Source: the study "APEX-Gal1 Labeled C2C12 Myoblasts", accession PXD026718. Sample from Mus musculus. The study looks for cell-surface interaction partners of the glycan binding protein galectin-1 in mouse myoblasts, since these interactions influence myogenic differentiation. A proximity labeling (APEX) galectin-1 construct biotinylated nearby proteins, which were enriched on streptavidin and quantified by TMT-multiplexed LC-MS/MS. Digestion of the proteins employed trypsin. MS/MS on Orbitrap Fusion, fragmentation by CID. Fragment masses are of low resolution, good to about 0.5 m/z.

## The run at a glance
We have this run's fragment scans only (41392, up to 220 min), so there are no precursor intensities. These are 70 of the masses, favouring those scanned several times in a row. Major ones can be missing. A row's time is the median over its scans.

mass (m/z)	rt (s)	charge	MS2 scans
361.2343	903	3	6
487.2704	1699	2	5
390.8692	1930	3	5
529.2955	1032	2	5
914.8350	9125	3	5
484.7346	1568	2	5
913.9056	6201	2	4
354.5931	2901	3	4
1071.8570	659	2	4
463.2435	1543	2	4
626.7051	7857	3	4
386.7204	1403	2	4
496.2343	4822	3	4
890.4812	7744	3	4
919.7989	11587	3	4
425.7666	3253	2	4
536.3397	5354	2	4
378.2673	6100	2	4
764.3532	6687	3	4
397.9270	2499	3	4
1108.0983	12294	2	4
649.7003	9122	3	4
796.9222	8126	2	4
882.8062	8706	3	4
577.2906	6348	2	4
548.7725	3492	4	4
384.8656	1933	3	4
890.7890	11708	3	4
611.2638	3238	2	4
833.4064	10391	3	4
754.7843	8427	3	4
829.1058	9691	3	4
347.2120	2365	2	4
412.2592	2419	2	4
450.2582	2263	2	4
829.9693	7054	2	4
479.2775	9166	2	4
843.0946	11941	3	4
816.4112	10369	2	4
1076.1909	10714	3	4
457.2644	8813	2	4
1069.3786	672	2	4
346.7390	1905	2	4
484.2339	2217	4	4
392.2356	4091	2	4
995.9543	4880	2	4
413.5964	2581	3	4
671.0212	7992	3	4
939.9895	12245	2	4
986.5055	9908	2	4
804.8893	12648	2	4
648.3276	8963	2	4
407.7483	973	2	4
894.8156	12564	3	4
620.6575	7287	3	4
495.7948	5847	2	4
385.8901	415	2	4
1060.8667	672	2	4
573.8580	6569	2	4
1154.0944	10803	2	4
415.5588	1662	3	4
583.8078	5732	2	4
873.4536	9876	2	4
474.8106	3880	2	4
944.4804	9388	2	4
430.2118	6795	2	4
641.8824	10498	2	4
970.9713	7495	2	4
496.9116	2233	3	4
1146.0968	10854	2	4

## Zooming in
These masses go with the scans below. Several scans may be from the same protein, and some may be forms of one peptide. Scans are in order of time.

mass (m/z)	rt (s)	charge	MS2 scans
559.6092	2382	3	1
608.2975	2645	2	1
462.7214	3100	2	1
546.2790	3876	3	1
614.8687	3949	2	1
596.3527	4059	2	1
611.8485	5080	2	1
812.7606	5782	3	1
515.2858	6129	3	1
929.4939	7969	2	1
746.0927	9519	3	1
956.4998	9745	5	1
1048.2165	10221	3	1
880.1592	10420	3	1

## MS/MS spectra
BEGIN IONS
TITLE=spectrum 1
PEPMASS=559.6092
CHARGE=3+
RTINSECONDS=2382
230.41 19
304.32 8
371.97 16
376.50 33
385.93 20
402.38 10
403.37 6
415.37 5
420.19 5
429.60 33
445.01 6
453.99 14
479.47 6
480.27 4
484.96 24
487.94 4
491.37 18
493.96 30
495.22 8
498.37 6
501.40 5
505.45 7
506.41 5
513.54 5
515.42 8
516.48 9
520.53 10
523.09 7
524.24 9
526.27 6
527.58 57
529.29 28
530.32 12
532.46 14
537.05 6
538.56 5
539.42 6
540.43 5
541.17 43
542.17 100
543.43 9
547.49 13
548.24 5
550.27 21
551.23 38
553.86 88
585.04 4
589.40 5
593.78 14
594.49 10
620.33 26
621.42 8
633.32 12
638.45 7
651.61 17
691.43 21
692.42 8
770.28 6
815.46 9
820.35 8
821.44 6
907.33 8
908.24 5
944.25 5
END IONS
ID: (+229.16)-GDSSGHSEAEDK(+229.16)
How sure: 99%
Protein: Cell adhesion molecule-related/down-regulated by oncogenes (Cdon, Q32MD9)
Fragment matches:
- 376.50: y(1)
- 491.37: y(2)
- 620.33: y(3)
- 691.43: y(4)
- 551.23: y(8)++
- 638.45: y(10)++
- 402.38: b(2)
- 633.32: b(5)
- 385.93: b(6)++
- 429.60: b(7)++
- 493.96: b(8)++
- 529.29: b(9)++
- 593.78: b(10)++
- 651.61: b(11)++
- 484.96: b(8)-H2O++
- 520.53: b(9)-H2O++
- 553.86: precursor-H2O+++
- 621.42: y(3) 13C
- 692.42: y(4) 13C

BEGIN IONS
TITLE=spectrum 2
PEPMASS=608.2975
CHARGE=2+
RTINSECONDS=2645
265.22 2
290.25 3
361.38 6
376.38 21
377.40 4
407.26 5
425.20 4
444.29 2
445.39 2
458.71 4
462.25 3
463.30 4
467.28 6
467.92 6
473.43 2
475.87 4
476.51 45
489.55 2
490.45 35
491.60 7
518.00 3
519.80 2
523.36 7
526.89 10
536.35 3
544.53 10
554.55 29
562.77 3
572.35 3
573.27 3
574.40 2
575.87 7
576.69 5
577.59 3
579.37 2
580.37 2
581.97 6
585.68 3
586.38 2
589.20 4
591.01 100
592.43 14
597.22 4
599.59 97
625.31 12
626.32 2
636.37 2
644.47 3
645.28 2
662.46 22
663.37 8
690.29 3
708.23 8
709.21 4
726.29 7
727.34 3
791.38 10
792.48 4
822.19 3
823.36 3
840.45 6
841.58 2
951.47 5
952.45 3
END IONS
ID: YTC(+57.02)EATNK(+229.16)
How sure: 99%
Protein: Cell adhesion molecule-related/down-regulated by oncogenes (Cdon, Q32MD9)
Fragment matches:
- 376.38: y(1)
- 490.45: y(2)
- 662.46: y(4)
- 791.38: y(5)
- 951.47: y(6)
- 476.51: y(6)++
- 526.89: y(7)++
- 265.22: b(2)
- 425.20: b(3)
- 554.55: b(4)
- 625.31: b(5)
- 726.29: b(6)
- 840.45: b(7)
- 473.43: y(2)-NH3
- 644.47: y(4)-H2O
- 407.26: b(3)-H2O
- 536.35: b(4)-H2O
- 708.23: b(6)-H2O
- 599.59: precursor-H2O++
- 377.40: y(1) 13C
- 491.60: y(2) 13C
- 626.32: b(5) 13C
- 663.37: y(4) 13C
- 709.21: b(6)-H2O 13C
- 727.34: b(6) 13C
- 792.48: y(5) 13C
- 841.58: b(7) 13C
- 952.45: y(6) 13C

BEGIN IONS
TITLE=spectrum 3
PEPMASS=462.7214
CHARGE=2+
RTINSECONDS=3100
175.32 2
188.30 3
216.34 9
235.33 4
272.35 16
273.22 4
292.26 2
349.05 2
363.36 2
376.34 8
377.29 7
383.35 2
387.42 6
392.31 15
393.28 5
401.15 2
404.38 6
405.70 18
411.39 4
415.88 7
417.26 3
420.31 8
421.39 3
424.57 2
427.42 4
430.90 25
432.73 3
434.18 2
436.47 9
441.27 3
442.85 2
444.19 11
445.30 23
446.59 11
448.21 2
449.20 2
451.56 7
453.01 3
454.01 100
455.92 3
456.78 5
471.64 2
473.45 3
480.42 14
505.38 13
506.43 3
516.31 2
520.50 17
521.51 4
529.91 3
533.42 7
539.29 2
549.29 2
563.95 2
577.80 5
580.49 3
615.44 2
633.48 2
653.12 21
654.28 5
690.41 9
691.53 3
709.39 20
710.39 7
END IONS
ID: NTGFIGC(+57.02)R
How sure: 95%
Protein: Cell adhesion molecule-related/down-regulated by oncogenes (Cdon, Q32MD9)
Fragment matches:
- 175.32: y(1)
- 392.31: y(3)
- 505.38: y(4)
- 709.39: y(6)
- 216.34: b(2)
- 420.31: b(4)
- 533.42: b(5)
- 188.30: a(2)
- 454.01: precursor-H2O++
- 393.28: y(3) 13C
- 421.39: b(4) 13C
- 506.43: y(4) 13C
- 710.39: y(6) 13C

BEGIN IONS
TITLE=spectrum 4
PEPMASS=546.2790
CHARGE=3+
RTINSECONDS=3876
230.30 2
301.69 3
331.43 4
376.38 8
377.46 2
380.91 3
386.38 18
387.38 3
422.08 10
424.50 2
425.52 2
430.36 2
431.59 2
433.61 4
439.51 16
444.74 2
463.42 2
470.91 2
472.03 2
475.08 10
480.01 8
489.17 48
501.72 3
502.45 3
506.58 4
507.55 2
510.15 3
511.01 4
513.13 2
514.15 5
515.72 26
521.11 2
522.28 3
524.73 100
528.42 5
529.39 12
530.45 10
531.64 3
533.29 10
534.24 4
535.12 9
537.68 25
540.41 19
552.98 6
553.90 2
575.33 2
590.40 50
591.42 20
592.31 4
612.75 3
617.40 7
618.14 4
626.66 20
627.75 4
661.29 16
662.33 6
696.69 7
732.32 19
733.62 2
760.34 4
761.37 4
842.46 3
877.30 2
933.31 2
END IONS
ID: SSASRPYQVAGFPNR
How sure: 99%
Protein: Cell adhesion molecule-related/down-regulated by oncogenes (Cdon, Q32MD9)
Fragment matches:
- 386.38: y(3)
- 533.29: y(4)
- 590.40: y(5)
- 661.29: y(6)
- 760.34: y(7)
- 380.91: y(7)++
- 444.74: y(8)++
- 877.30: b(8)
- 439.51: b(8)++
- 524.73: b(10)++
- 626.66: b(12)++
- 489.17: b(5) or b(9)++
- 515.72: b(10)-NH3++ or b(10)-H2O++
- 540.41: precursor-H2O+++
- 387.38: y(3) 13C
- 534.24: y(4) 13C
- 591.42: y(5) 13C
- 662.33: y(6) 13C

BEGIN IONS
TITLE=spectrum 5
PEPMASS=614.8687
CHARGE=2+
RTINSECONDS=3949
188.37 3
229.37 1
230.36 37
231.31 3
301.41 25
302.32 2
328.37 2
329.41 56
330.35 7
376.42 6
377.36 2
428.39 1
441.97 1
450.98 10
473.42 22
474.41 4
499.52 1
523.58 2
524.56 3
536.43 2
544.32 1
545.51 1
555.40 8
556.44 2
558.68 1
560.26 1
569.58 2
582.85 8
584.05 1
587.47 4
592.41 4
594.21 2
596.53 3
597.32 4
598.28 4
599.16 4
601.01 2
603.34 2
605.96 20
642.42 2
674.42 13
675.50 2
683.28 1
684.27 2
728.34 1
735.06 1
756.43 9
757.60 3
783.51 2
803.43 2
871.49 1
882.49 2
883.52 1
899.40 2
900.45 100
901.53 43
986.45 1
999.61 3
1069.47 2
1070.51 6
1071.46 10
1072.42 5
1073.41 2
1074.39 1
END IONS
ID: (+229.16)-VPESNPK(+229.16)
How sure: 95%
Protein: Cell adhesion molecule-related/down-regulated by oncogenes (Cdon, Q32MD9)
Fragment matches:
- 376.42: y(1)
- 473.42: y(2)
- 587.47: y(3)
- 674.42: y(4)
- 900.45: y(6)
- 450.98: y(6)++
- 329.41: b(1)
- 555.40: b(3)
- 642.42: b(4)
- 756.43: b(5)
- 882.49: y(6)-H2O
- 301.41: a(1)
- 605.96: precursor-H2O++
- 377.36: y(1) 13C
- 474.41: y(2) 13C
- 556.44: b(3) 13C
- 675.50: y(4) 13C
- 757.60: b(5) 13C
- 901.53: y(6) 13C

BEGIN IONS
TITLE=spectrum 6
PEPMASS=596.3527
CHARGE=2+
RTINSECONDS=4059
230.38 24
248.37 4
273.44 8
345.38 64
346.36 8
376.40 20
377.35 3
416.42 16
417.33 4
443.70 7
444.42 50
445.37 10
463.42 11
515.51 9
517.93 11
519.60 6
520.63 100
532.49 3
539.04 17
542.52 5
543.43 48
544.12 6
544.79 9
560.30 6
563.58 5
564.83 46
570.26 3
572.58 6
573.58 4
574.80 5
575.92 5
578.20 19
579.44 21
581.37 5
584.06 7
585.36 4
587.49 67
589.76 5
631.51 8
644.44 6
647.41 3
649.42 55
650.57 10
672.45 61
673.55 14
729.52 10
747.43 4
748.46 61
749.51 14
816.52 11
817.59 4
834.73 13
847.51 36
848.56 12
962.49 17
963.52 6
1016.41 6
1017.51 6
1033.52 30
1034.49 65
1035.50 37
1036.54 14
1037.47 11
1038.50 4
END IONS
ID: (+229.16)-DVVEGSK(+229.16)
How sure: 99%
Protein: Cell adhesion molecule-related/down-regulated by oncogenes (Cdon, Q32MD9)
Fragment matches:
- 376.40: y(1)
- 463.42: y(2)
- 520.63: y(3)
- 649.42: y(4)
- 748.46: y(5)
- 847.51: y(6)
- 345.38: b(1)
- 444.42: b(2)
- 543.43: b(3)
- 672.45: b(4)
- 729.52: b(5)
- 816.52: b(6)
- 631.51: y(4)-H2O
- 416.42: a(2)
- 515.51: a(3)
- 644.44: a(4)
- 587.49: precursor-H2O++
- 377.35: y(1) 13C
- 445.37: b(2) 13C
- 650.57: y(4) 13C
- 673.55: b(4) 13C
- 749.51: y(5) 13C
- 817.59: b(6) 13C
- 848.56: y(6) 13C

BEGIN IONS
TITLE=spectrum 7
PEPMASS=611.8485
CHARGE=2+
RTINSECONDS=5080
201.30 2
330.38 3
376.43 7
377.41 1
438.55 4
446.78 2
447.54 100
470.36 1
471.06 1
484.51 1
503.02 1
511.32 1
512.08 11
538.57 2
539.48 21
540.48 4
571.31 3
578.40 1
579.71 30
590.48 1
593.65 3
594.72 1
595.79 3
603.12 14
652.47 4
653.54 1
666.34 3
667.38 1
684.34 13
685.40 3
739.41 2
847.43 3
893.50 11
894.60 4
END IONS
ID: SLEPGSIYK(+229.16)
How sure: 99%
Protein: Cell adhesion molecule-related/down-regulated by oncogenes (Cdon, Q32MD9)
Fragment matches:
- 376.43: y(1)
- 539.48: y(2)
- 652.47: y(3)
- 893.50: y(6)
- 447.54: y(6)++
- 512.08: y(7)++
- 330.38: b(3)
- 571.31: b(6)
- 684.34: b(7)
- 847.43: b(8)
- 666.34: b(7)-H2O
- 603.12: precursor-H2O++
- 377.41: y(1) 13C
- 540.48: y(2) 13C
- 653.54: y(3) 13C
- 667.38: b(7)-H2O 13C
- 685.40: b(7) 13C
- 894.60: y(6) 13C

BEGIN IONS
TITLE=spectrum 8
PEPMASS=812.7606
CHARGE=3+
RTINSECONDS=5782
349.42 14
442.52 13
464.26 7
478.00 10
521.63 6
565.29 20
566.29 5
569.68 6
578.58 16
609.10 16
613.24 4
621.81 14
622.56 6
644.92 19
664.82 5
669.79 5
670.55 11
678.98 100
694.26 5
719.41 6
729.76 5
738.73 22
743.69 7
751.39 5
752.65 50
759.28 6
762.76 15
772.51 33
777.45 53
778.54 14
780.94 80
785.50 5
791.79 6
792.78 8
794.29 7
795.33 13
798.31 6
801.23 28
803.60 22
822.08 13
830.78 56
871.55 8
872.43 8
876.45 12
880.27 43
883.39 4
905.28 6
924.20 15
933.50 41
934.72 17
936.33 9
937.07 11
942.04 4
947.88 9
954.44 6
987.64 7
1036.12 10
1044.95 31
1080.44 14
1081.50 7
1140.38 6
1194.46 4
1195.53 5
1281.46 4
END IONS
ID: (+229.16)-RPVTAEASNSNFGVVLTDSSR
How sure: 99%
Protein: Cell adhesion molecule-related/down-regulated by oncogenes (Cdon, Q32MD9)
Fragment matches:
- 464.26: y(4)
- 565.29: y(5)
- 777.45: y(7)
- 876.45: y(8)
- 933.50: y(9)
- 442.52: b(6)++
- 954.44: b(7)
- 478.00: b(7)++
- 578.58: b(9)++
- 621.81: b(10)++
- 678.98: b(11)++
- 752.65: b(12)++
- 780.94: b(13)++
- 830.78: b(14)++
- 880.27: b(15)++
- 1044.95: b(18)++
- 566.29: y(5) 13C
- 778.54: y(7) 13C

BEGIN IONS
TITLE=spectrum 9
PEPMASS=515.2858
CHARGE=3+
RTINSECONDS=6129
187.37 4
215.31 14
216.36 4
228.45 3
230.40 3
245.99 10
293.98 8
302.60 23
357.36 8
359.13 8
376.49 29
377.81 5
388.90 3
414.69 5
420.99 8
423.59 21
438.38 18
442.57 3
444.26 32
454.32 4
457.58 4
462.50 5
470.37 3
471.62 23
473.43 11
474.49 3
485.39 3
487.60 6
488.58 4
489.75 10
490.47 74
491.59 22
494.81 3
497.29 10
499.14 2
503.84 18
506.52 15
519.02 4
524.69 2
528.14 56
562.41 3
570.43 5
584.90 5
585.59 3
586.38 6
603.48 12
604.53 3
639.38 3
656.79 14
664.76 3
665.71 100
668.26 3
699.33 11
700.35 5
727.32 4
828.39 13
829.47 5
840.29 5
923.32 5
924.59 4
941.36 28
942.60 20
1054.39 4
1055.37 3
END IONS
ID: LTPEEEEILNK(+229.16)
How sure: 99%
Protein: Small ribosomal subunit protein eS8 (Rps8, P62242)
Fragment matches:
- 376.49: y(1)
- 490.47: y(2)
- 245.99: y(2)++
- 603.48: y(3)
- 302.60: y(3)++
- 423.59: y(5)++
- 665.71: y(9)++
- 215.31: b(2)
- 570.43: b(5)
- 699.33: b(6)
- 828.39: b(7)
- 941.36: b(8)
- 471.62: b(8)++
- 528.14: b(9)++
- 584.90: b(10)++
- 473.43: y(2)-NH3
- 359.13: y(4)++ or y(1)-NH3
- 474.49: y(2)-NH3 13C
- 491.59: y(2) 13C
- 604.53: y(3) 13C
- 700.35: b(6) 13C
- 829.47: b(7) 13C

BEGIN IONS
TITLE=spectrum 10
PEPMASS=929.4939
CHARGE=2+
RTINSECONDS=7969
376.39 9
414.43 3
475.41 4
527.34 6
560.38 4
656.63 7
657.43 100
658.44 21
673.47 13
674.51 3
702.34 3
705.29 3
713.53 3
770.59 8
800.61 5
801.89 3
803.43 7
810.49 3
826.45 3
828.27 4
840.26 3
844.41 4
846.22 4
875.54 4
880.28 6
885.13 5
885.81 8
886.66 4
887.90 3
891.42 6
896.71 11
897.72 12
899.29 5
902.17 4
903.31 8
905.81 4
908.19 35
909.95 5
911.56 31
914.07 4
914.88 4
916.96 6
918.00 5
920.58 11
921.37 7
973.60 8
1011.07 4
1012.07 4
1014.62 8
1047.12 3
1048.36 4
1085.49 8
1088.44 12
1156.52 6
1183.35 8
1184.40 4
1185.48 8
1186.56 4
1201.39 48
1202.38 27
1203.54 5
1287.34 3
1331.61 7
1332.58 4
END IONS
ID: TSDWLVAAEDIPPSK(+229.16)
How sure: 99%
Protein: Cell adhesion molecule-related/down-regulated by oncogenes (Cdon, Q32MD9)
Fragment matches:
- 376.39: y(1)
- 560.38: y(3)
- 657.43: y(4)
- 770.59: y(5)
- 1014.62: y(7)
- 702.34: b(6)
- 844.41: b(8)
- 973.60: b(9)
- 1088.44: b(10)
- 1201.39: b(11)
- 920.58: precursor-H2O++
- 658.44: y(4) 13C
- 1202.38: b(11) 13C

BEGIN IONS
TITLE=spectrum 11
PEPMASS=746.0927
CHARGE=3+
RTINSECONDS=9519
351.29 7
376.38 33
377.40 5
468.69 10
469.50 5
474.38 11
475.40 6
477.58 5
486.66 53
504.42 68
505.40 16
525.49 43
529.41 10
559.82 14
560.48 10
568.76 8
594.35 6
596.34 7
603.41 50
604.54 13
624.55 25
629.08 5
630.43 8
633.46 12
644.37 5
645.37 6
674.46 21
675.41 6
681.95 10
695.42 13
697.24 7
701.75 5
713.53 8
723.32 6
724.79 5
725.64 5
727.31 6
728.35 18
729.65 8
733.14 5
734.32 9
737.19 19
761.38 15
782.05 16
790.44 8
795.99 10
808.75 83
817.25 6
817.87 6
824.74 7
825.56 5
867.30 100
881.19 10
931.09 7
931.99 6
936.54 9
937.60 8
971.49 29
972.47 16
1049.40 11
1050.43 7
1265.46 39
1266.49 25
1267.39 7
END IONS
ID: (+229.16)-DLAPYFISEPLSAVQK(+229.16)
How sure: 99%
Protein: Cell adhesion molecule-related/down-regulated by oncogenes (Cdon, Q32MD9)
Fragment matches:
- 376.38: y(1)
- 504.42: y(2)
- 603.41: y(3)
- 674.46: y(4)
- 761.38: y(5)
- 971.49: y(7)
- 486.66: y(7)++
- 594.35: y(9)++
- 529.41: b(3)
- 936.54: b(6)
- 1049.40: b(7)
- 525.49: b(7)++
- 568.76: b(8)++
- 1265.46: b(9)
- 633.46: b(9)++
- 681.95: b(10)++
- 782.05: b(12)++
- 867.30: b(14)++
- 931.09: b(15)++
- 881.19: y(14)-H2O++
- 559.82: b(8)-H2O++
- 624.55: b(9)-H2O++
- 729.65: b(11)-H2O++
- 808.75: b(13)-H2O++
- 377.40: y(1) 13C
- 505.40: y(2) 13C
- 604.54: y(3) 13C
- 675.41: y(4) 13C
- 972.47: y(7) 13C
- 1050.43: b(7) 13C
- 1266.49: b(9) 13C

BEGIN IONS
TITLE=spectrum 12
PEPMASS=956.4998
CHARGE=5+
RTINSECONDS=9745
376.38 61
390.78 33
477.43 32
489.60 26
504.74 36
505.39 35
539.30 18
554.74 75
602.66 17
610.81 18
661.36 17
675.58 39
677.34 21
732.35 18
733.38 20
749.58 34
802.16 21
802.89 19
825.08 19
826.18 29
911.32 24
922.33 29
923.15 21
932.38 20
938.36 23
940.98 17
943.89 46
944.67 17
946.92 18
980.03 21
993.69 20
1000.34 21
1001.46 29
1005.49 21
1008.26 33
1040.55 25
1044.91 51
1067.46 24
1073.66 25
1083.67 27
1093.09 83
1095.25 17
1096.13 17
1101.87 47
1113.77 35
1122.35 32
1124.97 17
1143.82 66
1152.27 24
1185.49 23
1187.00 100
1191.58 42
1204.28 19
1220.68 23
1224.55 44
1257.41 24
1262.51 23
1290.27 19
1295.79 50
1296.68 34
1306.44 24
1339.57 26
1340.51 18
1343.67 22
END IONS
ID: (+229.16)-SASRPYQVAGFPNRFSNRPITGPHIAYTEAVSDTQIMLK(+229.16)
How sure: 65%
Protein: Cell adhesion molecule-related/down-regulated by oncogenes (Cdon, Q32MD9), if the peptide is right
Fragment matches:
- 376.38: y(1)
- 489.60: y(2)
- 733.38: y(4)
- 539.30: y(7)++
- 1073.66: y(17)++
- 802.89: b(13)++

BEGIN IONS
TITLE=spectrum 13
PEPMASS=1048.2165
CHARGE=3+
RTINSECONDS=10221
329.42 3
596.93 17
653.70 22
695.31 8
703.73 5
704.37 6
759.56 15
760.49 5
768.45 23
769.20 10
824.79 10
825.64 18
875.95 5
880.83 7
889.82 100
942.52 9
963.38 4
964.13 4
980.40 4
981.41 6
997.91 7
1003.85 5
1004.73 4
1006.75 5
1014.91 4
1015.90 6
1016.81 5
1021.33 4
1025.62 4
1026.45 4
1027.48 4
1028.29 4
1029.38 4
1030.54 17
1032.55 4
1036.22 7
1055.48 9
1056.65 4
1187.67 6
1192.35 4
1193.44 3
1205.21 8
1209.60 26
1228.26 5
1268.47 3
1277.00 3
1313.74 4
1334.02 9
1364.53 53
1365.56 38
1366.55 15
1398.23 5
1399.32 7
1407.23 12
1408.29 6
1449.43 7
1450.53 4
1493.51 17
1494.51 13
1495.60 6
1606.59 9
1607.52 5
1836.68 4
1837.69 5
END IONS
ID: (+229.16)-VPGSENELHLTELEPSSLYEVLMVAR via the M+1 peak
How sure: 99%
Protein: Cell adhesion molecule-related/down-regulated by oncogenes (Cdon, Q32MD9)
Fragment matches:
- 980.40: y(8)
- 1364.53: y(12)
- 1493.51: y(13)
- 1606.59: y(14)
- 1836.68: y(16)
- 1407.23: y(25)++
- 942.52: b(7)
- 1055.48: b(8)
- 1192.35: b(9)
- 596.93: b(9)++
- 653.70: b(10)++
- 703.73: b(11)++
- 768.45: b(12)++
- 824.79: b(13)++
- 889.82: b(14)++
- 981.41: b(16)++
- 1277.00: b(21)++
- 1334.02: b(22)++
- 1399.32: b(23)++
- 963.38: y(8)-NH3
- 1398.23: y(25)-H2O++
- 759.56: b(12)-H2O++
- 1015.90: b(17)-H2O++
- 1027.48: a(8)
- 1056.65: b(8) 13C
- 1193.44: b(9) 13C
- 1365.56: y(12) 13C
- 1494.51: y(13) 13C
- 1607.52: y(14) 13C
- 1837.69: y(16) 13C

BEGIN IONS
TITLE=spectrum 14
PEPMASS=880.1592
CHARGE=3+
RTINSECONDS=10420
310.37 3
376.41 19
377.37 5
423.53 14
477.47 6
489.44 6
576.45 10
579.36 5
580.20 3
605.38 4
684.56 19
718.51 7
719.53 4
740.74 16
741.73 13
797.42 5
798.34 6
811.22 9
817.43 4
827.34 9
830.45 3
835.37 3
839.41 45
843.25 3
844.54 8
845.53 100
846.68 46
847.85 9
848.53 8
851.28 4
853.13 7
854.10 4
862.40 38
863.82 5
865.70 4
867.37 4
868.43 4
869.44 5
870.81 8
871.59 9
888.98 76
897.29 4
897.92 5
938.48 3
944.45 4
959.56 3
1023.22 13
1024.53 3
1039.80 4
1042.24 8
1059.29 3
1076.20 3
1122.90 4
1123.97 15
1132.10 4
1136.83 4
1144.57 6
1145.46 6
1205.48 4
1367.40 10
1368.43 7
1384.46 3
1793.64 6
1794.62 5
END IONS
ID: NLGPWGELATDNVILTVPTASLK(+229.16)
How sure: 90%
Protein: TRPM8 channel-associated factor 2 (Tcaf2, Q921K8)
Fragment matches:
- 376.41: y(1)
- 489.44: y(2)
- 576.45: y(3)
- 845.53: y(6)
- 423.53: y(6)++
- 944.45: y(7)
- 851.28: y(14)++
- 867.37: b(8)
- 938.48: b(9)
- 1367.40: b(13)
- 684.56: b(13)++
- 740.74: b(14)++
- 797.42: b(15)++
- 1132.10: b(22)++
- 827.34: y(6)-H2O
- 1023.22: b(20)-H2O++
- 839.41: b(16)-H2O++ or a(8)
- 377.37: y(1) 13C
- 846.68: y(6) 13C
- 1368.43: b(13) 13C

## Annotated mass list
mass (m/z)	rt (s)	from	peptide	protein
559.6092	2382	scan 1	(+229.16)-GDSSGHSEAEDK(+229.16)	Cdon
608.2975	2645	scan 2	YTC(+57.02)EATNK(+229.16)	Cdon
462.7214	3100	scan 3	NTGFIGC(+57.02)R	Cdon
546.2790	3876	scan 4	SSASRPYQVAGFPNR	Cdon
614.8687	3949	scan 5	(+229.16)-VPESNPK(+229.16)	Cdon
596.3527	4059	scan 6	(+229.16)-DVVEGSK(+229.16)	Cdon
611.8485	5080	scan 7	SLEPGSIYK(+229.16)	Cdon
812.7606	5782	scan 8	(+229.16)-RPVTAEASNSNFGVVLTDSSR	Cdon
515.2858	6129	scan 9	LTPEEEEILNK(+229.16)	Rps8
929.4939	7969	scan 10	TSDWLVAAEDIPPSK(+229.16)	Cdon
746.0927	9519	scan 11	(+229.16)-DLAPYFISEPLSAVQK(+229.16)	Cdon
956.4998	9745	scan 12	(+229.16)-SASRPYQVAGFPNRFSNRPITGPHIAYTEAVSDTQIMLK(+229.16) (uncertain)	Cdon, if the peptide is right
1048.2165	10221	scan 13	(+229.16)-VPGSENELHLTELEPSSLYEVLMVAR via the M+1 peak	Cdon
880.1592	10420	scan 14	NLGPWGELATDNVILTVPTASLK(+229.16)	Tcaf2

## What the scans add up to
- Scans 1, 2, 3, 4, 5, 6, 7, 8, 10, 11 and 13: 11 peptides of Cell adhesion molecule-related/down-regulated by oncogenes (Cdon, Q32MD9). These scans cover residues 25-40, 134-148, 497-504, 629-654, 692-712, 759-773, 780-788, 803-817, 876-882 and 1197-1208 of its 1250 residues. Scan 12 may belong here too.